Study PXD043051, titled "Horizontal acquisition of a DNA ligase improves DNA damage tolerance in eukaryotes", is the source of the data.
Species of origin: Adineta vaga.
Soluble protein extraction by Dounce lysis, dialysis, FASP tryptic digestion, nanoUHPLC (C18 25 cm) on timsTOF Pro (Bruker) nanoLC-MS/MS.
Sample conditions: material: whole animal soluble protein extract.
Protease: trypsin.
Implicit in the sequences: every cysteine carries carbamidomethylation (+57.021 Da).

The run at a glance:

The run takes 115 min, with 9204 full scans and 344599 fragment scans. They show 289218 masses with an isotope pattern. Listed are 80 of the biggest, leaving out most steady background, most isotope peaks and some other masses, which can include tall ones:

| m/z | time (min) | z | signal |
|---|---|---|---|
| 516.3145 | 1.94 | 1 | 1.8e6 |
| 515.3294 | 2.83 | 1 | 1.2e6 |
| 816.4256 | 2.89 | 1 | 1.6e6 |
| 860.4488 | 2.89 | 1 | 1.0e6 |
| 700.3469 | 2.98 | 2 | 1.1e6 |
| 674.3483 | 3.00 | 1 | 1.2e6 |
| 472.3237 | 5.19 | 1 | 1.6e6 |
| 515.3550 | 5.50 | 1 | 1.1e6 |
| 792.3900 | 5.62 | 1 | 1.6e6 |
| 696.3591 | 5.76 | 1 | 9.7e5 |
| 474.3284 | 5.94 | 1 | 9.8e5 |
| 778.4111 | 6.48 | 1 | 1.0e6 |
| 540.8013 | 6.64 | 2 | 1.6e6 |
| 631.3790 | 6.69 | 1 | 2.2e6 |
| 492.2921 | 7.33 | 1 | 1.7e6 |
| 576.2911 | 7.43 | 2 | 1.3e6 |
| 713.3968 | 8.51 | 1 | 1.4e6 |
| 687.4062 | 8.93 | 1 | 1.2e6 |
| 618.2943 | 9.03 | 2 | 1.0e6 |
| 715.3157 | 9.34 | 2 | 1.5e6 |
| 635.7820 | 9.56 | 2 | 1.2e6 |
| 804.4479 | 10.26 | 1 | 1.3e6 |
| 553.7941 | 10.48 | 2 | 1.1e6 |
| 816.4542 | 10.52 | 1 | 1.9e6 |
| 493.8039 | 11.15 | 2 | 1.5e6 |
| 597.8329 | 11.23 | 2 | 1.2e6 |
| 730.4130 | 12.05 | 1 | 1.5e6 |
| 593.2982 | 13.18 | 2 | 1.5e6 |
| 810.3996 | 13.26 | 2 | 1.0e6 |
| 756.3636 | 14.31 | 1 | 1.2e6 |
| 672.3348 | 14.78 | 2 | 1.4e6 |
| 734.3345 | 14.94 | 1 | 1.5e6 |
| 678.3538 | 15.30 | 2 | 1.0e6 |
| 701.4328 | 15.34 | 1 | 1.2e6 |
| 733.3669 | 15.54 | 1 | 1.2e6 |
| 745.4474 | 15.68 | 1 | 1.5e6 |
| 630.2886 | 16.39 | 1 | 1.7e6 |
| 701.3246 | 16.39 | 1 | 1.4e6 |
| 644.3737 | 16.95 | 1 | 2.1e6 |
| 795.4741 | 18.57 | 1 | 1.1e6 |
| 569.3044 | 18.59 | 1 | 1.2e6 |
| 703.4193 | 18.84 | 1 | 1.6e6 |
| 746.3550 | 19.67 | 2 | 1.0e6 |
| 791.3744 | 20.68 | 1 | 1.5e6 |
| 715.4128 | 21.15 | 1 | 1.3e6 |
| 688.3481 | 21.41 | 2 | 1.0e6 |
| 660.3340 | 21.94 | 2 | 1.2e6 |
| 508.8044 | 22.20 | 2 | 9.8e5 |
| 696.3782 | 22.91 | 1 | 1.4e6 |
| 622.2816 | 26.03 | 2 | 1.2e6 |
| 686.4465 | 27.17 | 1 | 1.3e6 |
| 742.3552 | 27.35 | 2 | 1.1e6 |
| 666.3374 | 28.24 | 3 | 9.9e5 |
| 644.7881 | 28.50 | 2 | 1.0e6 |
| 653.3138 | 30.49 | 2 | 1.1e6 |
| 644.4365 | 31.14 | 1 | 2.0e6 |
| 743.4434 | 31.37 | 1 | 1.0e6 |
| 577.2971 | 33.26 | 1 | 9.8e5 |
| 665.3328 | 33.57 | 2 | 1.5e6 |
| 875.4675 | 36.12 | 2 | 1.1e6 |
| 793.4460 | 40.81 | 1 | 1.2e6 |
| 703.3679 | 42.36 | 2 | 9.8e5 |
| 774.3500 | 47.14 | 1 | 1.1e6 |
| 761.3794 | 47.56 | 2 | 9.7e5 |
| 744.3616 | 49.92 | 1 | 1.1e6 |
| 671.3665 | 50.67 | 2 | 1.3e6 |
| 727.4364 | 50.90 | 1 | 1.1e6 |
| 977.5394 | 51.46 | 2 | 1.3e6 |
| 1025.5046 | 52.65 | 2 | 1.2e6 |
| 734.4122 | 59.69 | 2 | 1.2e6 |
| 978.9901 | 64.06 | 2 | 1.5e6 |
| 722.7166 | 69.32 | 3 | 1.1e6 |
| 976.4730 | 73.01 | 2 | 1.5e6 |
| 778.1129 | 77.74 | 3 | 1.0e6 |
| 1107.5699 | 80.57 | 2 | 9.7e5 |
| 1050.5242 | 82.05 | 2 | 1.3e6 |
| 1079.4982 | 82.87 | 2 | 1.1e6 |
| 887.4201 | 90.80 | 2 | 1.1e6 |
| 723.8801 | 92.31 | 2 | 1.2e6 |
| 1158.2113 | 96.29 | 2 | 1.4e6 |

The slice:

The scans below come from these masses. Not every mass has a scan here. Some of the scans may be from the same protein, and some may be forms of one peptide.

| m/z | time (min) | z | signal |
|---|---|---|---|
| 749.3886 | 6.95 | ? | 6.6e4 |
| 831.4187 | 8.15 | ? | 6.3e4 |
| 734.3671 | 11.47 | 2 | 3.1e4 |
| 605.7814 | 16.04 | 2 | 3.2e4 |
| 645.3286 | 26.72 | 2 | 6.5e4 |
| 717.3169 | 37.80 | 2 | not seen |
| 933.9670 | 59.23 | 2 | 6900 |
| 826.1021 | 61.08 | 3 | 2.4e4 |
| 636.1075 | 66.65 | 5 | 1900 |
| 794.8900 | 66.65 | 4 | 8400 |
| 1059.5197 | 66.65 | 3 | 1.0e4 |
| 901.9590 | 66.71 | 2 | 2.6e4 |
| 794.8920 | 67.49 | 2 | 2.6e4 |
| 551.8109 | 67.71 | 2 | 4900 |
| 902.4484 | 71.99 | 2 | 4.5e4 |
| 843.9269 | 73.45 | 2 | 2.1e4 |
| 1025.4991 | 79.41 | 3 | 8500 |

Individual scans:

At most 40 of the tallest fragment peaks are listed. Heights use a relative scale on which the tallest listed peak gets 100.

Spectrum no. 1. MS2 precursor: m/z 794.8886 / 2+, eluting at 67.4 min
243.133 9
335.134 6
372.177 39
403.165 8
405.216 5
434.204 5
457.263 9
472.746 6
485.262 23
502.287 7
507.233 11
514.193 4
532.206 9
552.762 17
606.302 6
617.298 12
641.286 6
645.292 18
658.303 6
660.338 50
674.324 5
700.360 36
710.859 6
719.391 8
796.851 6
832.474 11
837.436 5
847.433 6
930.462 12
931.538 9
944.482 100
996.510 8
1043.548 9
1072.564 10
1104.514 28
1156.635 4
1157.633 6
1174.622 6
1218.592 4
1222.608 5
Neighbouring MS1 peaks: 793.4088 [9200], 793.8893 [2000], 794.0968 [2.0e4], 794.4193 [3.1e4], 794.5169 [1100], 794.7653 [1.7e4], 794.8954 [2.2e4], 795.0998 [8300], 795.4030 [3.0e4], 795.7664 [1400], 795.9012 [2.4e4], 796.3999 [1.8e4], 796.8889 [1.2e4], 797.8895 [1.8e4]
Peak identities:
* 243.133 = b2
* 372.177 = b3
* 403.165 = ELC internal
* 457.263 = a4
* 472.746 = y8++
* 485.262 = b4
* 532.206 = EELC internal
* 552.762 = y9++
* 617.298 = a5
* 645.292 = b5
* 700.360 = y6
* 847.433 = y7
* 944.482 = y8
* 1104.514 = y9
Shortlist: {"LEELCPFPADELR": "99%"}
Looks chimeric with: VSDINEVILVGGMSR (2+, m/z 794.92): y5 507.233, y6 606.302, b6 658.303, y7 719.391, y8 832.474, y9 931.538, y11 1174.622

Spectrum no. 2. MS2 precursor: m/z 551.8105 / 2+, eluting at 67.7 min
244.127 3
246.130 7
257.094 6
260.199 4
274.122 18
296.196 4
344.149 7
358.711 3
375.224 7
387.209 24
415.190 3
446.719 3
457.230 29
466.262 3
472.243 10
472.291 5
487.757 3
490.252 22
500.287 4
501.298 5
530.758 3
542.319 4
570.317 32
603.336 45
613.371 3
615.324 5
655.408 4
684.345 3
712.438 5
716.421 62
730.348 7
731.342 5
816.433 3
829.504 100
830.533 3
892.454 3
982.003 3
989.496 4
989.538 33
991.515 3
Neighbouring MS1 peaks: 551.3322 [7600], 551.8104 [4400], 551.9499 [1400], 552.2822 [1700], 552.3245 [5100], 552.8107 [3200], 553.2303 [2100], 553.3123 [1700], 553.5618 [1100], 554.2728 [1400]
Peak identities:
* 246.130 = a2
* 260.199 = y2
* 274.122 = b2
* 344.149 = IDD internal
* 358.711 = y6++
* 375.224 = y3
* 387.209 = b3
* 457.230 = LIDD internal
* 472.243 = y4-H2O
* 490.252 = y4
* 500.287 = b4
* 603.336 = y5
* 613.371 = b5
* 716.421 = y6
* 829.504 = y7
* 989.538 = y8
Shortlist: {"LCLLIDDIK": "99%"}

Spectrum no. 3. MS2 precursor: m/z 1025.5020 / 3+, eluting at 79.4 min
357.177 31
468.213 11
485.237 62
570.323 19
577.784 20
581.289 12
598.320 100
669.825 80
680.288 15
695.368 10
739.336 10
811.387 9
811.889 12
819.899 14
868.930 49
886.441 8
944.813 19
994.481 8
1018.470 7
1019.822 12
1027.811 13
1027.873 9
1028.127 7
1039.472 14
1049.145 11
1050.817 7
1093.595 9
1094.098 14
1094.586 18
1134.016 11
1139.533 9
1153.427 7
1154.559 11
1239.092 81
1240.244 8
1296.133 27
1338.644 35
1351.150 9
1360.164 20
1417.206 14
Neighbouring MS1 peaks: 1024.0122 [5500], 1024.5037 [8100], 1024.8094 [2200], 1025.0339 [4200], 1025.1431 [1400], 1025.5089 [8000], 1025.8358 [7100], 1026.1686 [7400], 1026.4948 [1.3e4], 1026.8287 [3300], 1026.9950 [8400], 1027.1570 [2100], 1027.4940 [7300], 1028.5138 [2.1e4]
Peak identities: -
Shortlist: none found

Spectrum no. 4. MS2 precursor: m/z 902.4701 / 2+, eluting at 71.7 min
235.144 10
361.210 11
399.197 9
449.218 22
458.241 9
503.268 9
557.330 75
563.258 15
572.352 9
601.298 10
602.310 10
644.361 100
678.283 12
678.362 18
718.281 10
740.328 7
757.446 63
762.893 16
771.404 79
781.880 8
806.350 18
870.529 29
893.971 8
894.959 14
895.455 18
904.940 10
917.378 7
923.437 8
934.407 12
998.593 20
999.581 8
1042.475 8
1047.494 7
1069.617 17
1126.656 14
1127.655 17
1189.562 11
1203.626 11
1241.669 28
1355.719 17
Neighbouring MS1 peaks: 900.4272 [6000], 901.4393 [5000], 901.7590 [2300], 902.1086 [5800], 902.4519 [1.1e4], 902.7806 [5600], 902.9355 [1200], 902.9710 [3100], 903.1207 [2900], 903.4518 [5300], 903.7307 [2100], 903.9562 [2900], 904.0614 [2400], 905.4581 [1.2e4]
Peak identities:
* 235.144 = a2
* 361.210 = y3
* 449.218 = b3
* 557.330 = y5
* 563.258 = b4
* 644.361 = y6
* 678.283 = b5
* 678.362 = y13++
* 718.281 = b6-NH3
* 757.446 = y7
* 762.893 = y14-NH3++
* 771.404 = y14++
* 806.350 = b7
* 870.529 = y8
* 893.971 = precursor-NH3++
* 917.378 = b8-NH3
* 934.407 = b8
* 998.593 = y9
* 1047.494 = b9
* 1069.617 = y10
* 1126.656 = y11
* 1127.655 = y11 isotope
* 1241.669 = y12
* 1355.719 = y13
Shortlist: {"VYWNN[Deamidated]GAQIISPVDVK": "99%"}

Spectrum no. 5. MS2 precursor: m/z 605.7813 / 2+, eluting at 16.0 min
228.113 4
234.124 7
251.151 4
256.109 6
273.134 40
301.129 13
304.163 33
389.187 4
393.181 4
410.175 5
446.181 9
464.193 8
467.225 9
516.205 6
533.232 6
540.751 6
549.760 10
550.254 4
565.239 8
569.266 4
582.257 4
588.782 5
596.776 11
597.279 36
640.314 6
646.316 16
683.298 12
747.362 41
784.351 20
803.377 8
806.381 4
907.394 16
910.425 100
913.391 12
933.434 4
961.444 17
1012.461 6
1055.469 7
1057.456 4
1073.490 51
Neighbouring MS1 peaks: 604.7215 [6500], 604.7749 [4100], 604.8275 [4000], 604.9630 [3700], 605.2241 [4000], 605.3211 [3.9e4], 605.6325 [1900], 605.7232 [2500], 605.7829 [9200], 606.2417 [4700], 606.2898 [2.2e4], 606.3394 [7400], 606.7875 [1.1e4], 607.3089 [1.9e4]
Peak identities:
* 273.134 = a2
* 301.129 = b2
* 304.163 = y2
* 446.181 = b3-H2O
* 464.193 = b3
* 516.205 = y4-NH3
* 533.232 = y4
* 565.239 = b4
* 596.776 = precursor-H2O++
* 646.316 = y5
* 747.362 = y6
* 907.394 = b7
* 910.425 = y7
* 1073.490 = y8
Shortlist: {"HYYTLNDER": "99%"}

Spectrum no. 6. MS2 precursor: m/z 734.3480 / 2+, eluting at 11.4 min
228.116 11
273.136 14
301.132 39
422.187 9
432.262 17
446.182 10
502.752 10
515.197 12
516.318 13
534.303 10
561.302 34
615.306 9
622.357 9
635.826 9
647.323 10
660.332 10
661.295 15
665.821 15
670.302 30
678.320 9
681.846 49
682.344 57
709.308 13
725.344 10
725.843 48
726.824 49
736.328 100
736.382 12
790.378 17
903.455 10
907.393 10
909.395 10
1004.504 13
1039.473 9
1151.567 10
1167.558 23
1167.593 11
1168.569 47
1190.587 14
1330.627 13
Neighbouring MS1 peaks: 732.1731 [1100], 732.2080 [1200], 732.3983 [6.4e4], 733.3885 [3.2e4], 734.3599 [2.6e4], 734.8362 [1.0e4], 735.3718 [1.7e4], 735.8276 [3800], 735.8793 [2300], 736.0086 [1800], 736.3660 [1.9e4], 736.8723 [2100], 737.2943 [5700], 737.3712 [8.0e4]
Compared with scan 5, the neutral mass is about 257.13 Da heavier. The peaks in common include scan 5's b2 and b7. Moved by the same mass: scan 5's y2 to 561.302 (y4 here), y4 to 790.378 (y6 here), y5 to 903.455 (y7 here), y6 to 1004.504 (y8 here), y7 to 1167.558 (y9 here).
Peak identities:
* 273.136 = a2
* 301.132 = b2
* 432.262 = y3
* 446.182 = b3-H2O
* 502.752 = y8++
* 561.302 = y4
* 661.295 = b10++
* 665.821 = y10++
* 678.320 = b5
* 725.344 = precursor-H2O++
* 725.843 = precursor-NH3++
* 790.378 = y6
* 903.455 = y7
* 907.393 = b7
* 1004.504 = y8
* 1167.558 = y9
* 1330.627 = y10
Shortlist: {"HYYTLNDEREK": "99%"}

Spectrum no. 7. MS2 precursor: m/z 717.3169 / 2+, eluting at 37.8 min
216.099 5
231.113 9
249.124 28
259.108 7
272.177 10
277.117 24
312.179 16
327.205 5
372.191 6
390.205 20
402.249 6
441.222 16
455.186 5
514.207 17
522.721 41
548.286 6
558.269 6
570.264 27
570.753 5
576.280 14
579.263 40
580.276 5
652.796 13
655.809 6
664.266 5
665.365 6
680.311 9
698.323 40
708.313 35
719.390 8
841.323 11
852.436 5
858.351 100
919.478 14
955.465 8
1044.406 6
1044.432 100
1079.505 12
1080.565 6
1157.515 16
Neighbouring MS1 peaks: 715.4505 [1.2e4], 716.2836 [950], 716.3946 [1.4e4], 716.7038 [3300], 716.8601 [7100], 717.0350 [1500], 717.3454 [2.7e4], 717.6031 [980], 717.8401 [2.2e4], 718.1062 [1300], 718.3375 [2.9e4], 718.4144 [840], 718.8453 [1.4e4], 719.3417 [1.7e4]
Peak identities:
* 249.124 = a2
* 259.108 = b2-H2O
* 277.117 = b2
* 312.179 = y2
* 372.191 = b3-H2O
* 390.205 = b3
* 441.222 = y3
* 514.207 = y7-NH3++
* 522.721 = y7++
* 548.286 = a4
* 558.269 = b4-H2O
* 570.264 = y4
* 570.753 = y8-NH3++
* 576.280 = b4
* 579.263 = y8++
* 652.796 = y9++
* 680.311 = y5-H2O
* 698.323 = y5
* 708.313 = precursor-H2O++
* 841.323 = y6-NH3
* 858.351 = y6
* 1044.432 = y7
* 1157.515 = y8
Shortlist: {"EFIWCQEEHR": "99%"}

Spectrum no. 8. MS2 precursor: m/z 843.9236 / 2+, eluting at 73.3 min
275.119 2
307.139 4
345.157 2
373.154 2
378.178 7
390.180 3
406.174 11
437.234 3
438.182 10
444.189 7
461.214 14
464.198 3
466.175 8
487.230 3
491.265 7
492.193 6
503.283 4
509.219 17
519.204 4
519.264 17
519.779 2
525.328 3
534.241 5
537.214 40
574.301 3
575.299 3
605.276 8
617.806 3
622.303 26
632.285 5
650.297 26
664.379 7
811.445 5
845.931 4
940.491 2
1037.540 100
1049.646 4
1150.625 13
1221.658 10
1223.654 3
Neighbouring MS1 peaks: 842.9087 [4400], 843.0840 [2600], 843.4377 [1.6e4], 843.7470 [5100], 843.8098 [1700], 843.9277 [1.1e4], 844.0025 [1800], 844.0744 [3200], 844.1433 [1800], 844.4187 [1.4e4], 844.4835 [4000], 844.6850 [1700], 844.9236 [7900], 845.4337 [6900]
Peak identities:
* 438.182 = a5
* 466.175 = b5
* 491.265 = y4-NH3
* 509.219 = a6
* 519.204 = b6-H2O
* 537.214 = b6
* 622.303 = a7
* 632.285 = b7-H2O
* 650.297 = b7
* 664.379 = y6
* 811.445 = y7
* 940.491 = y8
* 1037.540 = y9
* 1150.625 = y10
* 1221.658 = y11
Shortlist: {"MGGGYAIPEFGVAYVR": "90%"}

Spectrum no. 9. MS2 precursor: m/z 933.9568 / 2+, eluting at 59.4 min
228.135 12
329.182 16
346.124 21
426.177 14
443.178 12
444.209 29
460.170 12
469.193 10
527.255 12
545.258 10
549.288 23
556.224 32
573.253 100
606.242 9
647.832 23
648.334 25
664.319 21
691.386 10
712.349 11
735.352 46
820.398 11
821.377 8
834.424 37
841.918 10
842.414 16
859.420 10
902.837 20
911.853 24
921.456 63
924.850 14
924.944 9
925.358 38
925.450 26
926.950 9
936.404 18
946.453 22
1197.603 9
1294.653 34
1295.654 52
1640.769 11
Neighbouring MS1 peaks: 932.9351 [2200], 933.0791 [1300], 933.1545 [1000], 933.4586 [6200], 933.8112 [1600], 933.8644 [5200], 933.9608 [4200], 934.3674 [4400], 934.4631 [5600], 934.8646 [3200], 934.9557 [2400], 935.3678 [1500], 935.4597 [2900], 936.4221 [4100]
Peak identities: -
Shortlist: unknown

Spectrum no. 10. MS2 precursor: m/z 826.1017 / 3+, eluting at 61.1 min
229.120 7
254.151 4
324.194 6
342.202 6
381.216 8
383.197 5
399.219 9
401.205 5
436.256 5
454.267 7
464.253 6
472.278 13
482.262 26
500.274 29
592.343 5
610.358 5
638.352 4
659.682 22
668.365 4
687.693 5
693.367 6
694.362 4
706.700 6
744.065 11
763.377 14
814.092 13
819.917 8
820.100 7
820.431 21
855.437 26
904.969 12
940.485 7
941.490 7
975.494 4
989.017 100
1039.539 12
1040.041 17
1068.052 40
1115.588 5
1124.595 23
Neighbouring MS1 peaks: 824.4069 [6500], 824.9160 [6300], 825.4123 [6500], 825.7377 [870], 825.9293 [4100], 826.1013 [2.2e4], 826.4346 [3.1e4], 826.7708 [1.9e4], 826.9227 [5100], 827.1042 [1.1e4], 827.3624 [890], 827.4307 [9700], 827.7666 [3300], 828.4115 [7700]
Peak identities: -
Shortlist: no peptide assigned

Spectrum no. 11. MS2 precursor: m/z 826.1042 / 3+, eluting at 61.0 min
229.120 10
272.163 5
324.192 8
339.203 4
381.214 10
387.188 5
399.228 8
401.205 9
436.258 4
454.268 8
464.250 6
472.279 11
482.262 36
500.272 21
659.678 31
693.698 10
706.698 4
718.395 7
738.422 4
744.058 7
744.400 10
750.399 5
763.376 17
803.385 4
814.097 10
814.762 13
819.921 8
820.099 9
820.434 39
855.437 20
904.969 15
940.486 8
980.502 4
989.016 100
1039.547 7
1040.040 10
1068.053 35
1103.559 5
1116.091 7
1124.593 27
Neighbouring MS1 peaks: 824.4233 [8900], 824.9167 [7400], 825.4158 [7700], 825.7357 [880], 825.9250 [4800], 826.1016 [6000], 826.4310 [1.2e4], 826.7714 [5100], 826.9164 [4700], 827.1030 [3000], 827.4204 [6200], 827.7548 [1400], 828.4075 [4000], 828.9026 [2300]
Peak identities: -
Shortlist: unassigned

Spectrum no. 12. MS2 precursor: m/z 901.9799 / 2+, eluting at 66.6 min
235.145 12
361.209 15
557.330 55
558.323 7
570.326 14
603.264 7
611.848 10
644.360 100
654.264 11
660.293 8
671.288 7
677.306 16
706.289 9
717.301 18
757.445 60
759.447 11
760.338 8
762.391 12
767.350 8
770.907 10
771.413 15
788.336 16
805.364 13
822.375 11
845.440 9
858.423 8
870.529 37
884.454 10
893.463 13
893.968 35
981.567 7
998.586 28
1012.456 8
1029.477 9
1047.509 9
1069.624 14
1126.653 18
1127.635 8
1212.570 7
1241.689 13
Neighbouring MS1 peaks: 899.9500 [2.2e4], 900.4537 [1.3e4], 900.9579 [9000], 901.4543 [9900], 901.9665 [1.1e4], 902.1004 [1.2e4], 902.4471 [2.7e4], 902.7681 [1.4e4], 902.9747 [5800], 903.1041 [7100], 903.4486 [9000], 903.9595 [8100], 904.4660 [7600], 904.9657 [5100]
Compared with scan 4, this peptide measures about 0.98 Da lighter. Shared peaks include scan 4's y3, y5, y6, y7, y8, y9, y10 and y11. Shifted by that mass, divided by the ion's charge: that scan's b5 to 677.306, b7 to 805.364, y14++ to 770.907.
Peak identities:
* 235.145 = a2
* 361.209 = y3
* 557.330 = y5
* 611.848 = y12-H2O++
* 644.360 = y6
* 677.306 = b5
* 717.301 = b6-NH3
* 757.445 = y7
* 762.391 = y14-NH3++
* 770.907 = y14++
* 771.413 = y14++ isotope
* 788.336 = b7-NH3
* 805.364 = b7
* 870.529 = y8
* 893.463 = precursor-NH3++
* 981.567 = y9-NH3
* 998.586 = y9
* 1029.477 = b9-NH3
* 1069.624 = y10
* 1126.653 = y11
Shortlist: {"VYWNNGAQIISPVDVK": "99%"}

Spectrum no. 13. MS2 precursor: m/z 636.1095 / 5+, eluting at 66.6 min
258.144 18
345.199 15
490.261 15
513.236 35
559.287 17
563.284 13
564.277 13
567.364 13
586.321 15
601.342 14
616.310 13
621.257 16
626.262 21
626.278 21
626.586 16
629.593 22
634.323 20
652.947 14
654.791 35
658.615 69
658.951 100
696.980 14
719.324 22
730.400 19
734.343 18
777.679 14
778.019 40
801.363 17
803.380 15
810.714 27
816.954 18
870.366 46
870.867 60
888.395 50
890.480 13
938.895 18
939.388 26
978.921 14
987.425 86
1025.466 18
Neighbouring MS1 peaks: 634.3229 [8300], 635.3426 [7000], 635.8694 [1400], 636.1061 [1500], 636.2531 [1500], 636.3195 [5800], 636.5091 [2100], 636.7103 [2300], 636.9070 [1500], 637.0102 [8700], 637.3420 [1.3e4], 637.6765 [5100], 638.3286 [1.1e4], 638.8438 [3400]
Peak identities:
* 258.144 = SGI internal
* 490.261 = b4
* 513.236 = y8++
* 559.287 = b5-H2O
* 616.310 = b6-H2O
* 626.262 = y17+++
* 626.278 = y10++
* 634.323 = b6
* 654.791 = y11++
* 658.615 = y18+++
* 658.951 = y18+++ isotope
* 777.679 = y21+++
* 801.363 = y6
* 810.714 = y22+++
* 870.366 = y16++
* 870.867 = y16++ isotope
* 888.395 = y7
* 938.895 = y17++
* 978.921 = y18-NH3++
* 987.425 = y18++
* 1025.466 = y8
Shortlist: {"FLTQSGIVMLLPHGMDGAGPEHSSCHIER": "90%"}

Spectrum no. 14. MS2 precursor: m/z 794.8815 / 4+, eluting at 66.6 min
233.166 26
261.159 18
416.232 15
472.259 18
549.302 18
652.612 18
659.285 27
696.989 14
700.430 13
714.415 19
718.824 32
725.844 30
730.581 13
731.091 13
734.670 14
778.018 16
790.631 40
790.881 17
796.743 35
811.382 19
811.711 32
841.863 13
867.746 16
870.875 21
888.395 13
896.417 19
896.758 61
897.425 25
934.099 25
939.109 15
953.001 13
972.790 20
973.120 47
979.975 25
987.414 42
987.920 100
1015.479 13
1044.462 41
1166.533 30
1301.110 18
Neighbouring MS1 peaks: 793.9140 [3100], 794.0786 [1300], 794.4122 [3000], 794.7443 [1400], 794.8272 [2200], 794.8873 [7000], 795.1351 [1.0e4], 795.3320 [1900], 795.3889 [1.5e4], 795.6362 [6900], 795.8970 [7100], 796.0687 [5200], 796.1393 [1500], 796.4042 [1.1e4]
Peak identities:
* 233.166 = a2
* 261.159 = b2
* 472.259 = b4-H2O
* 718.824 = y13++
* 790.631 = precursor-NH3++++
* 790.881 = precursor-NH3++++ isotope
* 841.863 = y15++
* 888.395 = y7
* 896.417 = y25+++
* 939.109 = y26+++
* 972.790 = y27+++
* 973.120 = y27+++ isotope
* 987.414 = y18++
Shortlist: {"FLTQSGIVMLLPHGMDGAGPEHSSCHIER": "90%"}

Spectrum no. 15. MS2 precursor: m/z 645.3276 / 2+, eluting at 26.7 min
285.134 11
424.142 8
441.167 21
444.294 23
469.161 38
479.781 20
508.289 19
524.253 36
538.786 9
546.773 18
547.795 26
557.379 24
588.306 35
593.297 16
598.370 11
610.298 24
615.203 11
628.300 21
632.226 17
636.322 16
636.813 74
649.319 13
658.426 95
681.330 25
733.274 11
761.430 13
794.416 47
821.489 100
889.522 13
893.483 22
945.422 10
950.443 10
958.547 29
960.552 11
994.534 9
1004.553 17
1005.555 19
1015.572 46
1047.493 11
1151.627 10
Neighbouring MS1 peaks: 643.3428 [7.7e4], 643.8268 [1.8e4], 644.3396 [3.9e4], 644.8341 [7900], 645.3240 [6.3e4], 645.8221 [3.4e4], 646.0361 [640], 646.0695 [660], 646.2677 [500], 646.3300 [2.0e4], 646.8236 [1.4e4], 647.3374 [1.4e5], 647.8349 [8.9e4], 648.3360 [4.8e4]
Peak identities:
* 441.167 = a4
* 444.294 = y4
* 469.161 = b4
* 479.781 = y8++
* 508.289 = y9++
* 557.379 = y5
* 588.306 = y10++
* 615.203 = b5-NH3
* 632.226 = b5
* 636.322 = precursor-H2O++
* 636.813 = precursor-NH3++
* 658.426 = y6
* 733.274 = b6
* 821.489 = y7
* 945.422 = b8
* 958.547 = y8
* 1015.572 = y9
Shortlist: {"NCGHYTIVGIR": "99%"}

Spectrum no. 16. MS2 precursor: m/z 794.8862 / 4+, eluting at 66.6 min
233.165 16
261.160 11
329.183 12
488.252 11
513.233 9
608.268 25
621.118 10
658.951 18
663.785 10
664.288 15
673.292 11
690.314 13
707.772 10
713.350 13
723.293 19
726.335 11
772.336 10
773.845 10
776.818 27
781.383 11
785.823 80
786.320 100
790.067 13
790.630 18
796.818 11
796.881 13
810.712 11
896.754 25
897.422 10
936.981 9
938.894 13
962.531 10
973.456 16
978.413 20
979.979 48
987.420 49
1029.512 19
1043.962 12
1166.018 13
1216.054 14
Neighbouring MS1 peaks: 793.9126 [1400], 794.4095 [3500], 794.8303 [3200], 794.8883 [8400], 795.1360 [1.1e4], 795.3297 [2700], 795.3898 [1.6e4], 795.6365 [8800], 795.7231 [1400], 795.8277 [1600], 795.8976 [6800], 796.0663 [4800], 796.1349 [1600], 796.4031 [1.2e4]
The same neutral mass as scan 13, at another charge and at about the same time. Recurring here: scan 13's y8++, y17++, y18++ and y22+++.
Peak identities:
* 233.165 = a2
* 261.160 = b2
* 513.233 = y8++
* 690.314 = y12++
* 790.630 = precursor-NH3++++
* 810.712 = y22+++
* 938.894 = y17++
* 978.413 = y18-H2O++
* 987.420 = y18++
* 1043.962 = y19++
* 1166.018 = y21++
Shortlist: {"FLTQSGIVMLLPHGMDGAGPEHSSCHIER": "90%"}

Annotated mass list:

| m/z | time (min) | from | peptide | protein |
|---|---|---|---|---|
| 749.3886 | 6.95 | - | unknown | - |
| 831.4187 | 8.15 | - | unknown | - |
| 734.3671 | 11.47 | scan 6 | HYYTLNDEREK | Transketolase-like pyrimidine-binding domain-containing protein (A0A814DE52) |
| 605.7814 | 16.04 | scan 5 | HYYTLNDER | Transketolase-like pyrimidine-binding domain-containing protein (A0A814DE52) |
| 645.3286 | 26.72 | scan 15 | NCGHYTIVGIR | Phosphoglucomutase-2 (A0A814V0P8) |
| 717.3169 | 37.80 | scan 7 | EFIWCQEEHR | Transketolase-like pyrimidine-binding domain-containing protein (A0A814DE52) |
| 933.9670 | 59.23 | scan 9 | unknown | - |
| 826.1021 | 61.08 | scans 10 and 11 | unknown | - |
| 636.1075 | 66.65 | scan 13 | FLTQSGIVMLLPHGMDGAGPEHSSCHIER | Transketolase-like pyrimidine-binding domain-containing protein (A0A814DE52) |
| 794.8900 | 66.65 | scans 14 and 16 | FLTQSGIVMLLPHGMDGAGPEHSSCHIER | Transketolase-like pyrimidine-binding domain-containing protein (A0A814DE52) |
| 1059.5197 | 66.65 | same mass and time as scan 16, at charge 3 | FLTQSGIVMLLPHGMDGAGPEHSSCHIER | Transketolase-like pyrimidine-binding domain-containing protein (A0A814DE52) |
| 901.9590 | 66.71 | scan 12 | VYWNNGAQIISPVDVK | Phosphoglucomutase-2 (A0A814V0P8) |
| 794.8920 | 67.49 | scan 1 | LEELCPFPADELR | Transketolase-like pyrimidine-binding domain-containing protein (A0A814DE52) |
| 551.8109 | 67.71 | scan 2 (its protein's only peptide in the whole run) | LCLLIDDIK | Pirin-like protein (A0A814SF86) (rests on one peptide) |
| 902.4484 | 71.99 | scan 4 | VYWNN[Deamidated]GAQIISPVDVK | Phosphoglucomutase-2 (A0A814V0P8) |
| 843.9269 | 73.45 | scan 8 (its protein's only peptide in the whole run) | MGGGYAIPEFGVAYVR | Microbial-type PARG catalytic domain-containing protein (A0A814T699) (rests on one peptide) |
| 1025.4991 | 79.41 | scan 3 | unknown | - |

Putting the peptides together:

- Scans 1, 5, 6, 7, 13, 14 and 16: 5 peptides of Transketolase-like pyrimidine-binding domain-containing protein (EDS130_LOCUS12586, A0A814DE52, Adineta ricciae). These scans cover residues 685-713, 814-824, 835-847 and 858-867 of its 919 residues.
- Scans 4, 12 and 15: 2 peptides of Phosphoglucomutase-2 (EDS130_LOCUS24383, A0A814V0P8, Adineta ricciae). These scans cover residues 31-46 and 418-428 of its 1002 residues.